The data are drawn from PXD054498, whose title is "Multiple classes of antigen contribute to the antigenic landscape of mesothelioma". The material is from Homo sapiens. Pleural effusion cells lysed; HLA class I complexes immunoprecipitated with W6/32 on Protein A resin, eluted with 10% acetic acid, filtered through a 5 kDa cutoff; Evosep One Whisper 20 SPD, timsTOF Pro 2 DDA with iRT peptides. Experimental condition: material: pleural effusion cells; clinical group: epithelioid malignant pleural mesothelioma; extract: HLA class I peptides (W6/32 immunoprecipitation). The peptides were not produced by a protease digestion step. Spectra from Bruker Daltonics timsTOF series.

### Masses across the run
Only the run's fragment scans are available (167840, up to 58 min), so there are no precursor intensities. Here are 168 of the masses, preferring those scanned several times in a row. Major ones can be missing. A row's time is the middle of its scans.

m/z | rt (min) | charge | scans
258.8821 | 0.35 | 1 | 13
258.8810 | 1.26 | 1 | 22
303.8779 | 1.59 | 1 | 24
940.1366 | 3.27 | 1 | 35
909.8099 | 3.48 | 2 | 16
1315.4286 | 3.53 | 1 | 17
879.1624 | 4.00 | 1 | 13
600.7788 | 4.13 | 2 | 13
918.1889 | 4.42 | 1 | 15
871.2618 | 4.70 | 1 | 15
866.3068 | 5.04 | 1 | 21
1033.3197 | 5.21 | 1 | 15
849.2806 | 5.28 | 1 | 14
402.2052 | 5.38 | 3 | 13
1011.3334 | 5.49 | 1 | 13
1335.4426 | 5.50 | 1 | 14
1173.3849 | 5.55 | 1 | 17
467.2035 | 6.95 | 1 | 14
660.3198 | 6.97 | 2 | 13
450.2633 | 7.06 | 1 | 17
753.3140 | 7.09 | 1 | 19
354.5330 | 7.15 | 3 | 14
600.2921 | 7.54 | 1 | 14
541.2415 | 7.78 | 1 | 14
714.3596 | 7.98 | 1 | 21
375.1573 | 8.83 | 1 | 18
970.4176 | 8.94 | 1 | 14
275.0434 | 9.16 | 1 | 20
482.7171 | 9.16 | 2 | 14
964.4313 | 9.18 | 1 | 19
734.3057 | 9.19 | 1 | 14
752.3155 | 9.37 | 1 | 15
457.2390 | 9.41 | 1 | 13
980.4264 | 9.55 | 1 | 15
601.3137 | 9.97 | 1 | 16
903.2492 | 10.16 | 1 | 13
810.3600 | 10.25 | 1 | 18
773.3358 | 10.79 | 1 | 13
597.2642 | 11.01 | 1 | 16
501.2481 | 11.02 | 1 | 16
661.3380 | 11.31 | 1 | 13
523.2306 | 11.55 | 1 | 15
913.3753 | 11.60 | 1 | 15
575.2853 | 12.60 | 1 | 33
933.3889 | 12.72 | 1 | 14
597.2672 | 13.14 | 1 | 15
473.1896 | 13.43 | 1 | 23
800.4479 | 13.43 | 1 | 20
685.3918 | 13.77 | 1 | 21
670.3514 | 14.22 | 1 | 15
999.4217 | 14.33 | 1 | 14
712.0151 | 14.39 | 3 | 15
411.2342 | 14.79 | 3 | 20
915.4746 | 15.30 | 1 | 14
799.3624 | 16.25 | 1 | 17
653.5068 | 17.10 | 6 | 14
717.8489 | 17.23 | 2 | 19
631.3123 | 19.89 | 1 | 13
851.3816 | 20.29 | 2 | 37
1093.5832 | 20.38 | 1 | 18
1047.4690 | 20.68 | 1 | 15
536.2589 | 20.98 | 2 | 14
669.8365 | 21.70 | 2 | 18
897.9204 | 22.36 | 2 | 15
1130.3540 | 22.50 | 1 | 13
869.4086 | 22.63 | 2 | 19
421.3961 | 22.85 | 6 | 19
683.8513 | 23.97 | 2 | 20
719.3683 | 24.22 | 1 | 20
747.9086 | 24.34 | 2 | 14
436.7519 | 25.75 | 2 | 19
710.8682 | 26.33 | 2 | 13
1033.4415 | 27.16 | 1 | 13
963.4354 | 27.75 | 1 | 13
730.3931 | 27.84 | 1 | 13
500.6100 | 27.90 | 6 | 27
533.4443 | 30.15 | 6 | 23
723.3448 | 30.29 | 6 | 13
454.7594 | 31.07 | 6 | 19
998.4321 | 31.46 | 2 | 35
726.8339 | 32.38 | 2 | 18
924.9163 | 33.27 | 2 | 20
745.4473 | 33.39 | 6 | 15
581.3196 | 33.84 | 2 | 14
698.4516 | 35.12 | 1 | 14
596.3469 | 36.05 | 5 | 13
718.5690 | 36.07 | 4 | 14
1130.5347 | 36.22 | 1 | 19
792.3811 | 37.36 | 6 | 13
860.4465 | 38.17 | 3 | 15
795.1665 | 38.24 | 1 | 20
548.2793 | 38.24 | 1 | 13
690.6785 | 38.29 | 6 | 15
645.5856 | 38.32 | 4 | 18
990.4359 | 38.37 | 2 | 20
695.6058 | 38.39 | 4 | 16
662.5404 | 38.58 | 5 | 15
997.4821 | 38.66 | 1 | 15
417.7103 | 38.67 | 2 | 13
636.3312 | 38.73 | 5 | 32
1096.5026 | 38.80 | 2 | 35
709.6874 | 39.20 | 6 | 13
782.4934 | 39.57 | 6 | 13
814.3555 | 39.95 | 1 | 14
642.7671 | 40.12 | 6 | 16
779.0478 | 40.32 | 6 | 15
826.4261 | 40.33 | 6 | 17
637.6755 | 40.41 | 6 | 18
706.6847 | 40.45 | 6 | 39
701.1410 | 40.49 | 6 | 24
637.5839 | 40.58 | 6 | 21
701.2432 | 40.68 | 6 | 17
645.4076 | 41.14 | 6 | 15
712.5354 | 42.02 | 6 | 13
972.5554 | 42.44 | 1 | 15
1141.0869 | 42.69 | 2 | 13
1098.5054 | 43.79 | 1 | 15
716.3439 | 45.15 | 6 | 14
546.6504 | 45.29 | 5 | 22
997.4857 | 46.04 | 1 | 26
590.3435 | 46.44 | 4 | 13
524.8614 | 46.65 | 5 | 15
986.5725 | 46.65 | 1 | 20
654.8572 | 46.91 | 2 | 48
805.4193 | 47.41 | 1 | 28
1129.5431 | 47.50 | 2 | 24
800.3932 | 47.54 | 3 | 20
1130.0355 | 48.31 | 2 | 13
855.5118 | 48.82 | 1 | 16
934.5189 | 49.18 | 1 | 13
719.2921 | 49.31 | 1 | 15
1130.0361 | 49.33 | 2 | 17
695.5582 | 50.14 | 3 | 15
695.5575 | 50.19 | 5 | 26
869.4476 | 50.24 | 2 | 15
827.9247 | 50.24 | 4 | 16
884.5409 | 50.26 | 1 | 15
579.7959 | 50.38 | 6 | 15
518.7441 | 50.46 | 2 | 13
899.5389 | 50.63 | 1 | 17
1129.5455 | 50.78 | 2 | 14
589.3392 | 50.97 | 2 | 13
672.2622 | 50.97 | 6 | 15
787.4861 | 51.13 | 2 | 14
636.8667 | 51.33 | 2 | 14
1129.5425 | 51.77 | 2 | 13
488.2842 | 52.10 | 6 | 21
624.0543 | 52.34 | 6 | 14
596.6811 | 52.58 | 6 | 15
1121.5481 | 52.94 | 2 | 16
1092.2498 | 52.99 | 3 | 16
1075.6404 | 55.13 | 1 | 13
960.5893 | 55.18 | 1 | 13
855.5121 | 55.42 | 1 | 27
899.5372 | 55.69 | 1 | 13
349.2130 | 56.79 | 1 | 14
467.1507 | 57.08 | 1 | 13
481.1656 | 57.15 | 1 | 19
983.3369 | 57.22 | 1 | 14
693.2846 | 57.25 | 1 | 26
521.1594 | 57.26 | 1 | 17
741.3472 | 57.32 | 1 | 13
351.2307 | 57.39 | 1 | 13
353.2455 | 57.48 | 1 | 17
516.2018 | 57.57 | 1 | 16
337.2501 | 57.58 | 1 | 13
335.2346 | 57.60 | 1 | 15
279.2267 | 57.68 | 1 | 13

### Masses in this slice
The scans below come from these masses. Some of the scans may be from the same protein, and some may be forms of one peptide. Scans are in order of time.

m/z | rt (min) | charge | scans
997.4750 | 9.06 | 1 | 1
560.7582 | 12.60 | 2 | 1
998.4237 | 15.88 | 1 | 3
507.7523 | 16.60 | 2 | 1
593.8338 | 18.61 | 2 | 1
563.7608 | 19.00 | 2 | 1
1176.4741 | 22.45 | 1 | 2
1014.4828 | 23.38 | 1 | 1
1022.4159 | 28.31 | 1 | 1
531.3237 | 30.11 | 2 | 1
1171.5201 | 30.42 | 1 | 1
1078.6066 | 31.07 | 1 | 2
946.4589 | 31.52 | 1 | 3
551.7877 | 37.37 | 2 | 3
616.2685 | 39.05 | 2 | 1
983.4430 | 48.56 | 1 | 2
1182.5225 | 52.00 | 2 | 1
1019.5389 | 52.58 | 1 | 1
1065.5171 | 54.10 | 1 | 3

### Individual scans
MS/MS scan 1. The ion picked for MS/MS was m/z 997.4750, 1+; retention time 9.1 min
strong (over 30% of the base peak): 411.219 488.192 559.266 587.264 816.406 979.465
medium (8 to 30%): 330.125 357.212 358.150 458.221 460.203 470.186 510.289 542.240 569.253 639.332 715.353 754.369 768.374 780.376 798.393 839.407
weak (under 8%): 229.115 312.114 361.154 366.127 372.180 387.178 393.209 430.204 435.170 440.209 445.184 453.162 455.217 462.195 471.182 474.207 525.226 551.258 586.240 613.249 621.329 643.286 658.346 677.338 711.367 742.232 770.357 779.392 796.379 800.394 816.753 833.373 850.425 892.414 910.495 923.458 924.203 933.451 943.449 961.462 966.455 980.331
Leading candidate: SAAEEVKTY
Probability: 99%
Protein: Transport and Golgi organization protein 1 homolog (MIA3, Q5JRA6)
Peaks accounted for: 229.115: internal EV, 312.114: internal AEE-H2O, 330.125: internal AEE, 357.212: internal EVK, 393.209: y3-H2O, 411.219: y3, 460.203: a5, 470.186: b5-H2O, 471.182: b5-H2O 13C, 488.192: b5, 510.289: y4, 559.266: a6, 569.253: b6-H2O, 587.264: b6, 639.332: y5, 715.353: b7, 768.374: y6, 798.393: b8-H2O, 816.406: b8, 839.407: y7, 979.465: prec-H2O

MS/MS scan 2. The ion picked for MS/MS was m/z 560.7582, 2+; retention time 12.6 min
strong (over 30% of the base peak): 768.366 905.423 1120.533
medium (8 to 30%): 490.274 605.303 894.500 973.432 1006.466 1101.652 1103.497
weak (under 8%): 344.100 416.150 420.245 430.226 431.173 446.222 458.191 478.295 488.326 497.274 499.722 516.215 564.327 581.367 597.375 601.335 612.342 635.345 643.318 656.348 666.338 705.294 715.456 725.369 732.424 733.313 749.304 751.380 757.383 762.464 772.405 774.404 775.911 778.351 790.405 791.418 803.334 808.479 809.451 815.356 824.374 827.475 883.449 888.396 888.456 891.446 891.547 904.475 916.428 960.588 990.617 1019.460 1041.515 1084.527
Leading candidate: NTHYDAIMR
Probability: 99%
Protein: ER degradation-enhancing alpha-mannosidase-like protein 3 (EDEM3, Q9BZQ6)
Peaks accounted for: 416.150: internal HYD, 490.274: y4, 516.215: b4, 605.303: y5, 768.366: y6, 815.356: b7, 888.396: y7-NH3, 905.423: y7, 1006.466: y8

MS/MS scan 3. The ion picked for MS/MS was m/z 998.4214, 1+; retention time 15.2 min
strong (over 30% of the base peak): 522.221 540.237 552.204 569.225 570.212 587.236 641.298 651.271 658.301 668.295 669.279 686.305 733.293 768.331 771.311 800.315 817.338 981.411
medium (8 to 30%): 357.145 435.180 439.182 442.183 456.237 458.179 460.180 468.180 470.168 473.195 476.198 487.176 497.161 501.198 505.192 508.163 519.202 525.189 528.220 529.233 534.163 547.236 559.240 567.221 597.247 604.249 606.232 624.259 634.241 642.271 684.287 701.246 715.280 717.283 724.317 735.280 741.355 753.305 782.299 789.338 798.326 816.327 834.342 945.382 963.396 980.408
Leading candidate: TENGGQVMY
Probability: 99%
Protein: Upstream stimulatory factor 1 (USF1, P22415)
Peaks accounted for: 357.145: internal NGGQ, 540.237: y4, 559.240: a6, 569.225: b6-H2O, 570.212: b6-NH3, 587.236: b6, 597.247: y5, 658.301: a7, 668.295: b7-H2O, 669.279: b7-NH3, 686.305: b7, 768.331: y7, 789.338: a8, 800.315: b8-NH3, 817.338: b8, 980.408: prec-H2O, 981.411: prec-NH3
Looks chimeric with: EVSSGSGETF (1+, m/z 999.42): 547.236: b6, 604.249: b7, 733.293: b8, 771.311: y8, 834.342: b9

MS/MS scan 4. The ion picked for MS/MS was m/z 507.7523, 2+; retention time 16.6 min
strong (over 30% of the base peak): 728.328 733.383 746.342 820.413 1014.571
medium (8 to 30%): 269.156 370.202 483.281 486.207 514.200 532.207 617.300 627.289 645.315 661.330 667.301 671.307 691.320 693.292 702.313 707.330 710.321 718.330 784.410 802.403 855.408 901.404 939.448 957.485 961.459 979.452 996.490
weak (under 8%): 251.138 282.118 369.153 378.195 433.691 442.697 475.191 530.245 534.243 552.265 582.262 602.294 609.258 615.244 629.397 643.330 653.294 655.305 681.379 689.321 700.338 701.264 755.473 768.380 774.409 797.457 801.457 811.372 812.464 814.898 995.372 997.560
Leading candidate: GHSSYITHL
Probability: 99%
Protein: Echinoderm microtubule-associated protein-like 4 (EML4, Q9HC35)
Peaks accounted for: 269.156: y2, 282.118: b3, 369.153: b4, 370.202: y3, 378.195: internal YIT, 475.191: internal HSSY, 483.281: y4, 514.200: b5-H2O, 532.207: b5, 617.300: a6, 627.289: b6-H2O, 645.315: b6, 728.328: b7-H2O, 733.383: y6, 746.342: b7, 802.403: y7-H2O, 820.413: y7, 939.448: y8-H2O, 957.485: y8

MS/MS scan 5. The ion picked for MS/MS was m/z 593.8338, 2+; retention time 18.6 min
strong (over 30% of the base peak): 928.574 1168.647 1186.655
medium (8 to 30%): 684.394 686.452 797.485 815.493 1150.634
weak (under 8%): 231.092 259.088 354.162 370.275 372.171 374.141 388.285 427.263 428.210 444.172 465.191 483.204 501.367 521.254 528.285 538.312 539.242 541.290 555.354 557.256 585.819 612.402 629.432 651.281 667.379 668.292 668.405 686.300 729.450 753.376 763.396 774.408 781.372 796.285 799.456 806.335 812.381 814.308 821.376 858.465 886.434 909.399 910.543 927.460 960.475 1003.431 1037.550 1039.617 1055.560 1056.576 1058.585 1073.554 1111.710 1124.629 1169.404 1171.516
Leading candidate: EELEGQIKKL
Probability: 99%
Protein: Early endosome antigen 1 (EEA1, Q15075)
Peaks accounted for: 231.092: a2, 259.088: b2, 354.162: b3-H2O, 370.275: y3-H2O, 372.171: b3, 388.285: y3, 427.263: internal GQIK, 428.210: internal LEGQ, 483.204: b4-H2O, 501.367: y4, 528.285: b9 2+, 612.402: y5-NH3, 629.432: y5, 668.292: b6-H2O, 686.300: b6, 686.452: y6, 781.372: b7-H2O, 797.485: y7-H2O, 815.493: y7, 910.543: y8-H2O, 927.460: b8, 928.574: y8, 1037.550: b9-H2O, 1039.617: y9-H2O, 1055.560: b9, 1186.655: prec

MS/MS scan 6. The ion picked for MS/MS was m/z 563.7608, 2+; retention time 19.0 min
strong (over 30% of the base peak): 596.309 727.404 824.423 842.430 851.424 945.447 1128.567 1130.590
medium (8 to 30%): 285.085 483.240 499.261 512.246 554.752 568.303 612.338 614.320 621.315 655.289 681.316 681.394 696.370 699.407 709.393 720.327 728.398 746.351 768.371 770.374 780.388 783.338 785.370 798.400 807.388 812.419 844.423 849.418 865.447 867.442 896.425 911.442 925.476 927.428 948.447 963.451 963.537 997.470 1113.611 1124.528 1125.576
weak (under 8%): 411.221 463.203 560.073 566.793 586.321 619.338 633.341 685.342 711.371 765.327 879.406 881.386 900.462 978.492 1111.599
Leading candidate: ETIRNIDCY
Probability: 99%
Protein: Membrane-bound acylglycerophosphatidylinositol O-acyltransferase MBOAT7 (MBOAT7, Q96N66)
Peaks accounted for: 285.085: y2, 499.261: internal RNID, 554.752: prec-H2O 2+, 586.321: a5, 596.309: b5-H2O, 614.320: b5, 699.407: a6, 709.393: b6-H2O, 727.404: b6, 728.398: b6 13C, 765.327: y6-H2O, 783.338: y6, 824.423: b7-H2O, 842.430: b7, 896.425: y7, 927.428: b8-H2O, 945.447: b8, 997.470: y8

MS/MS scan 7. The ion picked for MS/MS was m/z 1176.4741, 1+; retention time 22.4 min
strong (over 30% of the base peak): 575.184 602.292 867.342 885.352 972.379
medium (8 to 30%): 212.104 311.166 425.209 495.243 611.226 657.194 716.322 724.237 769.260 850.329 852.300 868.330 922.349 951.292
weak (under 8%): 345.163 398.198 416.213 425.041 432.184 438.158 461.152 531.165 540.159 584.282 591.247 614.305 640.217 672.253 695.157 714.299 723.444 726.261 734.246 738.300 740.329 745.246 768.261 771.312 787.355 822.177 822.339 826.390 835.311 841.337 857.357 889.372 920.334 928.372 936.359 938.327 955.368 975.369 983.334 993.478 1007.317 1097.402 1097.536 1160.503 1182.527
Leading candidate: EEDSNPNVSW
Probability: 99%
Protein: ER degradation-enhancing alpha-mannosidase-like protein 3 (EDEM3, Q9BZQ6)
Peaks accounted for: 212.104: internal NP, 311.166: internal PNV, 398.198: internal PNVS, 425.209: internal NPNV, 461.152: b4, 575.184: b5, 584.282: y5-H2O, 602.292: y5, 672.253: b6, 716.322: y6, 768.261: b7-H2O, 769.260: b7-NH3, 857.357: a8, 867.342: b8-H2O, 868.330: b8-NH3, 885.352: b8, 955.368: b9-NH3, 972.379: b9

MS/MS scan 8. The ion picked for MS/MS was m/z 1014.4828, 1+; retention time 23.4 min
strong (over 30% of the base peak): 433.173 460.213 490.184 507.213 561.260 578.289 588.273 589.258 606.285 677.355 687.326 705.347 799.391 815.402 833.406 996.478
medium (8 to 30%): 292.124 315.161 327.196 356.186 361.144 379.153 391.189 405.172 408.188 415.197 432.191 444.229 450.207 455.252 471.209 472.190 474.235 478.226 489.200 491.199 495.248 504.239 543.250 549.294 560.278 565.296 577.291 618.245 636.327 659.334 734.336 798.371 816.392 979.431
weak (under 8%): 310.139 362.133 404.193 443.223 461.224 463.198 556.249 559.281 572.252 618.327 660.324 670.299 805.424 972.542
Leading candidate: QSYAGVVQY
Probability: 99%
Protein: Collagen alpha-1(VI) chain (COL6A1, P12109)
Peaks accounted for: 292.124: y2-H2O, 310.139: y2, 327.196: internal VVQ, 379.153: b3, 391.189: y3-H2O, 432.191: b4-H2O, 433.173: b4-NH3, 489.200: b5-H2O, 490.184: b5-NH3, 507.213: b5, 565.296: y5, 578.289: a6, 588.273: b6-H2O, 589.258: b6-NH3, 606.285: b6, 636.327: y6, 677.355: a7, 687.326: b7-H2O, 705.347: b7, 799.391: y7, 815.402: b8-H2O, 816.392: b8-NH3, 833.406: b8, 996.478: prec-H2O

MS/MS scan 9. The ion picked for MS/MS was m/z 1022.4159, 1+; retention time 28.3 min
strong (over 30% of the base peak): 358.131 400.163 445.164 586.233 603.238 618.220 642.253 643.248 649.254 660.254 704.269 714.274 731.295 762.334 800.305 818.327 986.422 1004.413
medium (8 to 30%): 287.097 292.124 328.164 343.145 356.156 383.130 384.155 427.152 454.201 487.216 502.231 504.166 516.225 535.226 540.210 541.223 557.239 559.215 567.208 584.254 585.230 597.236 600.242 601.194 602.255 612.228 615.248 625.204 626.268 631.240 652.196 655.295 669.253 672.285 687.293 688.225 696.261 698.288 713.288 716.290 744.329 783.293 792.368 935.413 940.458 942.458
Leading candidate: EMINDGASW
Probability: 99%
Protein: Recombining binding protein suppressor of hairless (RBPJ, Q06330)
Peaks accounted for: 287.097: internal NDG, 292.124: y2, 358.131: internal NDGA, 585.230: b5-H2O, 603.238: b5, 631.240: y6-H2O, 642.253: b6-H2O, 649.254: y6, 660.254: b6, 713.288: b7-H2O, 714.274: b7-NH3, 731.295: b7, 744.329: y7-H2O, 762.334: y7, 800.305: b8-H2O, 818.327: b8, 1004.413: prec-H2O

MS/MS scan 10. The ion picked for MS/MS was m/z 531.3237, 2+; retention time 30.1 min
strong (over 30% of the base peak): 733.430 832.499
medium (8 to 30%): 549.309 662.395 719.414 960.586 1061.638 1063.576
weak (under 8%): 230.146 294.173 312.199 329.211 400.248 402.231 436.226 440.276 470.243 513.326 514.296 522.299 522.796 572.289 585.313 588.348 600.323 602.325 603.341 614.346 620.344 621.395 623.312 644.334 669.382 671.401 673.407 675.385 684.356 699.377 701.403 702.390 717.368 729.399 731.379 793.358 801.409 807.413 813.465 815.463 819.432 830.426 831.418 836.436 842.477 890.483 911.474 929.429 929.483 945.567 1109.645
Leading candidate: TKVALFNRL
Probability: 99%
Protein: Recombining binding protein suppressor of hairless (RBPJ, Q06330)
Peaks accounted for: 230.146: b2, 312.199: b3-NH3, 329.211: b3, 400.248: b4, 402.231: y3, 513.326: b5, 522.299: prec-H2O 2+, 522.796: prec-NH3 2+, 549.309: y4, 662.395: y5, 733.430: y6, 815.463: y7-NH3, 832.499: y7, 960.586: y8, 1061.638: prec

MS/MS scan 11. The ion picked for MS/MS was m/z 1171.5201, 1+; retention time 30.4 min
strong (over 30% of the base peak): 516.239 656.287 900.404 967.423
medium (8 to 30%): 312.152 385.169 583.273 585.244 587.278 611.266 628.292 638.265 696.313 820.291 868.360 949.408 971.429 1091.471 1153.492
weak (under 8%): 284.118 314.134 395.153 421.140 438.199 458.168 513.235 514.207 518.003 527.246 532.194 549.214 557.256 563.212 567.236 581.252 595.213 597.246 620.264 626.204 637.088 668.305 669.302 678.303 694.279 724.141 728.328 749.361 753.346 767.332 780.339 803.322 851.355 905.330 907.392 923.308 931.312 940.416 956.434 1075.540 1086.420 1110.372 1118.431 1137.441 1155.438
Leading candidate: EAAPSEAPDVW
Probability: 99%
Protein: Oncostatin-M-specific receptor subunit beta (OSMR, Q99650)
Peaks accounted for: 284.118: internal APD, 312.152: internal PDV, 314.134: internal PSE, 385.169: internal APSE, 438.199: b5-H2O, 516.239: y4, 557.256: a6, 567.236: b6-H2O, 585.244: b6, 587.278: y5, 597.246: internal PSEAPD, 628.292: a7, 638.265: b7-H2O, 656.287: b7, 753.346: b8, 868.360: b9, 900.404: y8, 949.408: b10-H2O, 967.423: b10, 971.429: y9, 1153.492: prec-H2O

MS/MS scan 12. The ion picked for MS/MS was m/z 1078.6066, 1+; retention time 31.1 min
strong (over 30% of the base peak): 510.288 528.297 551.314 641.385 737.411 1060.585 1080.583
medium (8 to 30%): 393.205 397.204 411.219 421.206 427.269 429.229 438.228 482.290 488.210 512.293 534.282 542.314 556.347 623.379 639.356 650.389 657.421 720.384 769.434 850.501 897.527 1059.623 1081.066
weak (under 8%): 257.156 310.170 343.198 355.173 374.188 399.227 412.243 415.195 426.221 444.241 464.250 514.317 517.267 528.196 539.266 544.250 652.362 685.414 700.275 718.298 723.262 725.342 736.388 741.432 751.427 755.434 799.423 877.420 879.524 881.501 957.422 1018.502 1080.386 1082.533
Leading candidate: EVISVLQKY
Probability: 99%
Protein: RecQ-like DNA helicase BLM (BLM, P54132)
Peaks accounted for: 257.156: internal QK, 310.170: y2, 411.219: b4-H2O, 429.229: b4, 438.228: y3, 510.288: b5-H2O, 528.297: b5, 534.282: y4-NH3, 551.314: y4, 623.379: b6-H2O, 641.385: b6, 650.389: y5, 720.384: y6-NH3, 737.411: y6, 741.432: a7, 751.427: b7-H2O, 769.434: b7, 850.501: y7, 879.524: b8-H2O, 897.527: b8, 1060.585: prec-H2O

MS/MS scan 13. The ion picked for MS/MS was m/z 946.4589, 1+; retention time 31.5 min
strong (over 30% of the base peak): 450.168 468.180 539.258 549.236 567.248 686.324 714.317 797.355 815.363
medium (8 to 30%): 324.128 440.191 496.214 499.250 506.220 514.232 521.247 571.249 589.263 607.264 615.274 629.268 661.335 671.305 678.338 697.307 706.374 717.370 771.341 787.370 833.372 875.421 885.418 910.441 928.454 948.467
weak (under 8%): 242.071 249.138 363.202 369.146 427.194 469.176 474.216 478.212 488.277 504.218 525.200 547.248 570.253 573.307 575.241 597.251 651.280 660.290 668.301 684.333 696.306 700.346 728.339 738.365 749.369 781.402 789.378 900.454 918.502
Leading candidate: AHDGSVFTL
Probability: 99%
Protein: Echinoderm microtubule-associated protein-like 4 (EML4, Q9HC35)
Peaks accounted for: 324.128: b3, 440.191: a5, 450.168: b5-H2O, 468.180: b5, 469.176: b5 13C, 539.258: a6, 549.236: b6-H2O, 567.248: b6, 686.324: a7, 696.306: b7-H2O, 714.317: b7, 738.365: y7, 787.370: a8, 797.355: b8-H2O, 815.363: b8, 875.421: y8, 928.454: prec-H2O

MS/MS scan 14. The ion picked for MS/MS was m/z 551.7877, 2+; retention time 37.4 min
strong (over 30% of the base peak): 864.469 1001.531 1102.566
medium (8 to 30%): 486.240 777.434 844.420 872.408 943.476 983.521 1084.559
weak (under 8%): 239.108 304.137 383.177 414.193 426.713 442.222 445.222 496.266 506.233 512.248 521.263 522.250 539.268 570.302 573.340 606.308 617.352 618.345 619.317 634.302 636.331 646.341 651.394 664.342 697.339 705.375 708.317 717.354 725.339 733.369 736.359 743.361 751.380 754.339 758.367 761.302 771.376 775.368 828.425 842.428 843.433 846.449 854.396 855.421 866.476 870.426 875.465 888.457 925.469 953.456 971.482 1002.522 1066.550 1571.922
Leading candidate: THSGRWFVL
Probability: 99%
Protein: Echinoderm microtubule-associated protein-like 4 (EML4, Q9HC35)
Peaks accounted for: 239.108: b2, 383.177: b4, 486.240: b8 2+, 521.263: b5-H2O, 522.250: b5-NH3, 539.268: b5, 697.339: a6, 708.317: b6-NH3, 725.339: b6, 777.434: y6, 844.420: a7, 846.449: y7-H2O, 854.396: b7-H2O, 864.469: y7, 872.408: b7, 943.476: a8, 953.456: b8-H2O, 971.482: b8, 983.521: y8-H2O, 1001.531: y8, 1002.522: y8 13C, 1102.566: prec

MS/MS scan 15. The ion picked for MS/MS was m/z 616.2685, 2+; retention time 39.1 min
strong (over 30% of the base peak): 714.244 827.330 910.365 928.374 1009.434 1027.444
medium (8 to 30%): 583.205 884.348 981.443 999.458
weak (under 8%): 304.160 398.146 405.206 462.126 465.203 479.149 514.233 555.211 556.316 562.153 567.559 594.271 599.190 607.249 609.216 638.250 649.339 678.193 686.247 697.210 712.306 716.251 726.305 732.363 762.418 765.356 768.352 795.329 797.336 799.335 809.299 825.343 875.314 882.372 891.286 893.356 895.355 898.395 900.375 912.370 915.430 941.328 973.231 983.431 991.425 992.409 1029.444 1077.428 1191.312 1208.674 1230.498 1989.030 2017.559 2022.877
Leading candidate: DSNEHMLTVW
Probability: 99%
Protein: Echinoderm microtubule-associated protein-like 4 (EML4, Q9HC35)
Peaks accounted for: 304.160: y2, 398.146: internal EHM, 405.206: y3, 514.233: b9 2+, 555.211: a5, 583.205: b5, 649.339: y5, 686.247: a6, 697.210: b6-NH3, 714.244: b6, 799.335: a7, 809.299: b7-H2O, 827.330: b7, 900.375: a8, 910.365: b8-H2O, 915.430: y7, 928.374: b8, 999.458: a9, 1009.434: b9-H2O, 1027.444: b9

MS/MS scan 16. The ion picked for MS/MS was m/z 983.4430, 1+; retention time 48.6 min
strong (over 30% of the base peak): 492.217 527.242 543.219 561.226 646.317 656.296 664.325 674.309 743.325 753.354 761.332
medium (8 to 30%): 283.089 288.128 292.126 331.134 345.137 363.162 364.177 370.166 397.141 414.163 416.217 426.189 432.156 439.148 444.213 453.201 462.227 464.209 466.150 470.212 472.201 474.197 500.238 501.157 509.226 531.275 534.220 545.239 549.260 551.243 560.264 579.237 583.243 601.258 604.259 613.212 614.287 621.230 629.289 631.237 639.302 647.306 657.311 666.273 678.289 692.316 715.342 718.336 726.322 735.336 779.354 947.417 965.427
Leading candidate: TEGGFSLSW
Probability: 99%
Protein: Oncostatin-M-specific receptor subunit beta (OSMR, Q99650)
Peaks accounted for: 292.126: y2, 345.137: b4, 464.209: a5, 474.197: b5-H2O, 492.217: b5, 551.243: a6, 561.226: b6-H2O, 579.237: b6, 639.302: y5, 664.325: a7, 674.309: b7-H2O, 692.316: b7, 735.336: y7-H2O, 753.354: y7, 761.332: b8-H2O, 779.354: b8, 965.427: prec-H2O

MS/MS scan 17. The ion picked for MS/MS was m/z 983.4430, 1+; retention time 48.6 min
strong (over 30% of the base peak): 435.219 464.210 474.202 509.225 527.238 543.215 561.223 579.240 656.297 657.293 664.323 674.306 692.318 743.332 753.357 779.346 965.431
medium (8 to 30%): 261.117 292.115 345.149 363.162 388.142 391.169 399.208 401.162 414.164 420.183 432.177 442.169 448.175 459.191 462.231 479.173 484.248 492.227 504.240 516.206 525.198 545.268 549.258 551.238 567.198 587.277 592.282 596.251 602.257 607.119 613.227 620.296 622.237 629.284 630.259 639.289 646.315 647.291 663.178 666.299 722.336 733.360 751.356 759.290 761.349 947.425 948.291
The same precursor as scan 16 and at about the same time. Recurring here: that scan's b5, b6, b7, b8, y5 and y7.
Leading candidate: TEGGFSLSW
Probability: 99%
Protein: Oncostatin-M-specific receptor subunit beta (OSMR, Q99650)
Peaks accounted for: 345.149: b4, 435.219: internal FSLS, 464.210: a5, 474.202: b5-H2O, 492.227: b5, 551.238: a6, 561.223: b6-H2O, 579.240: b6, 639.289: y5, 664.323: a7, 674.306: b7-H2O, 692.318: b7, 751.356: a8, 753.357: y7, 761.349: b8-H2O, 779.346: b8, 965.431: prec-H2O

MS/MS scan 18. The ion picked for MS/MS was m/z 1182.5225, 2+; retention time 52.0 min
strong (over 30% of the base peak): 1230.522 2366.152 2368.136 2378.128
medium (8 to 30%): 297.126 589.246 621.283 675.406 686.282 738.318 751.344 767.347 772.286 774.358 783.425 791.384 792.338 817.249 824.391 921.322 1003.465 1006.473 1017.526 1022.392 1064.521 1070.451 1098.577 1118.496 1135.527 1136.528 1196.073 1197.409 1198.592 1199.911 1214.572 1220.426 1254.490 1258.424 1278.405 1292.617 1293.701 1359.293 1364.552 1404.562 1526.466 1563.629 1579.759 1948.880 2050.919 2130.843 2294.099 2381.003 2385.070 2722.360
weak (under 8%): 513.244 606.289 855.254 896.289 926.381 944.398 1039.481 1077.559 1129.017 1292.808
Leading candidate: no peptide assigned

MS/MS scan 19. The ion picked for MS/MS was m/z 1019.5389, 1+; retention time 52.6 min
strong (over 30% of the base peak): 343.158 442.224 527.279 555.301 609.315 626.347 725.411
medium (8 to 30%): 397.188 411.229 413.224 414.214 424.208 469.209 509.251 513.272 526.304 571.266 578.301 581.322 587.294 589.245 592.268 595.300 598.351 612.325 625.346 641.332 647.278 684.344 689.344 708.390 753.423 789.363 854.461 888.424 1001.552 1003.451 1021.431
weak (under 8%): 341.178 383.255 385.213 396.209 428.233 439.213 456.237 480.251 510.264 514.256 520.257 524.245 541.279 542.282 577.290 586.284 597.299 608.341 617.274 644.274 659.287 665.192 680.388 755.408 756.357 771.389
Leading candidate: NEVVLAVEF
Probability: 99%
Protein: Echinoderm microtubule-associated protein-like 4 (EML4, Q9HC35)
Peaks accounted for: 343.158: b3, 383.255: internal VVLA, 424.208: b4-H2O, 442.224: b4, 555.301: b5, 578.301: y5, 598.351: a6, 608.341: b6-H2O, 609.315: b6-NH3, 626.347: b6, 708.390: b7-NH3, 725.411: b7, 854.461: b8

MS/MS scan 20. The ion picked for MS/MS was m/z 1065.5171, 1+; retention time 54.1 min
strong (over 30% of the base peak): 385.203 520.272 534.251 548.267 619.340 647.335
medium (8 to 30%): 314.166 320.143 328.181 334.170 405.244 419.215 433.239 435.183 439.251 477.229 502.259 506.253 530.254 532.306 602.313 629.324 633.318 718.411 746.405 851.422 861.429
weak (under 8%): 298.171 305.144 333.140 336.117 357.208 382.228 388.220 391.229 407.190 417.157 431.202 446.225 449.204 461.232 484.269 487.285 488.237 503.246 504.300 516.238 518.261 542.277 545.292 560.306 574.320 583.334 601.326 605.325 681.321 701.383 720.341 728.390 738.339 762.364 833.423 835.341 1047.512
Leading candidate: DVIGYVVDW
Probability: 99%
Protein: Oncostatin-M-specific receptor subunit beta (OSMR, Q99650)
Peaks accounted for: 314.166: internal VVD, 328.181: b3, 334.170: internal IGY, 357.208: a4, 385.203: b4, 433.239: internal VIGY, 477.229: internal YVVD, 518.261: y4, 520.272: a5, 530.254: b5-H2O, 548.267: b5, 619.340: a6, 629.324: b6-H2O, 647.335: b6, 681.321: y5, 718.411: a7, 728.390: b7-H2O, 738.339: y6, 746.405: b7, 833.423: y7-H2O, 851.422: y7, 861.429: b8, 1047.512: prec-H2O

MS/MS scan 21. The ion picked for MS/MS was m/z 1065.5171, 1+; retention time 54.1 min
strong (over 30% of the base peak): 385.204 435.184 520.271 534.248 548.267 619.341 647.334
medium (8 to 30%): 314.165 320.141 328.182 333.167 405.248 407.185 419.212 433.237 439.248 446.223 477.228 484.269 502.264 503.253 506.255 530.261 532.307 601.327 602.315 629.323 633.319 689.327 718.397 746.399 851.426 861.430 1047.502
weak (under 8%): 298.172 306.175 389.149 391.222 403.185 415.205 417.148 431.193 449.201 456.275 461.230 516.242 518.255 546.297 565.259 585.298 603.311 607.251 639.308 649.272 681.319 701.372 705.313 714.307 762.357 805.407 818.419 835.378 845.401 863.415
The same precursor as scan 20 and at about the same time. Shared peaks include that scan's b4, b5, b6, b7, b8, y4, y5 and y7.
Leading candidate: DVIGYVVDW
Probability: 99%
Protein: Oncostatin-M-specific receptor subunit beta (OSMR, Q99650)
Peaks accounted for: 314.165: internal VVD, 328.182: b3, 385.204: b4, 433.237: internal VIGY, 477.228: internal YVVD, 518.255: y4, 520.271: a5, 530.261: b5-H2O, 548.267: b5, 619.341: a6, 629.323: b6-H2O, 647.334: b6, 681.319: y5, 718.397: a7, 746.399: b7, 851.426: y7, 861.430: b8, 1047.502: prec-H2O

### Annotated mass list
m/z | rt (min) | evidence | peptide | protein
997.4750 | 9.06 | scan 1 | SAAEEVKTY | MIA3
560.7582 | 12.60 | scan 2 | NTHYDAIMR | EDEM3
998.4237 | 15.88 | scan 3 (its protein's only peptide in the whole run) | TENGGQVMY | USF1 (rests on one peptide)
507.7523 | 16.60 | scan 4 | GHSSYITHL | EML4
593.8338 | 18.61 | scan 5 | EELEGQIKKL | EEA1
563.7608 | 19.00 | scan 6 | ETIRNIDCY | MBOAT7
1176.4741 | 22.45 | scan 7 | EEDSNPNVSW | EDEM3
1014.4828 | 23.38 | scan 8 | QSYAGVVQY | COL6A1
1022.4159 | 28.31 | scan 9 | EMINDGASW | RBPJ
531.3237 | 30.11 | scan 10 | TKVALFNRL | RBPJ
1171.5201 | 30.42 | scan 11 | EAAPSEAPDVW | OSMR
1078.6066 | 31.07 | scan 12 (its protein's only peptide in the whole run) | EVISVLQKY | BLM (rests on one peptide)
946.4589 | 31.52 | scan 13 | AHDGSVFTL | EML4
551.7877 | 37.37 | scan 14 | THSGRWFVL | EML4
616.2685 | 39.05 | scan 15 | DSNEHMLTVW | EML4
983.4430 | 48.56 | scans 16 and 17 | TEGGFSLSW | OSMR
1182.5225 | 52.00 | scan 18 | unlabelled | -
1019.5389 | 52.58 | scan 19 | NEVVLAVEF | EML4
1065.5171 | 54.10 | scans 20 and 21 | DVIGYVVDW | OSMR

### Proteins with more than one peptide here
- Scans 2 and 7: 2 peptides of ER degradation-enhancing alpha-mannosidase-like protein 3 (EDEM3, Q9BZQ6). These scans cover residues 316-324 and 894-903 of its 932 residues.
- Scans 4, 13, 14, 15 and 19: 5 peptides of Echinoderm microtubule-associated protein-like 4 (EML4, Q9HC35). These scans cover residues 385-394, 409-417, 507-515, 652-660 and 719-727 of its 981 residues.
- Scans 9 and 10: 2 peptides of Recombining binding protein suppressor of hairless (RBPJ, Q06330). These scans cover residues 185-193 and 320-328 of its 500 residues.
- Scans 11, 16, 17, 20 and 21: 3 peptides of Oncostatin-M-specific receptor subunit beta (OSMR, Q99650). These scans cover residues 427-437, 539-547 and 553-561 of its 979 residues.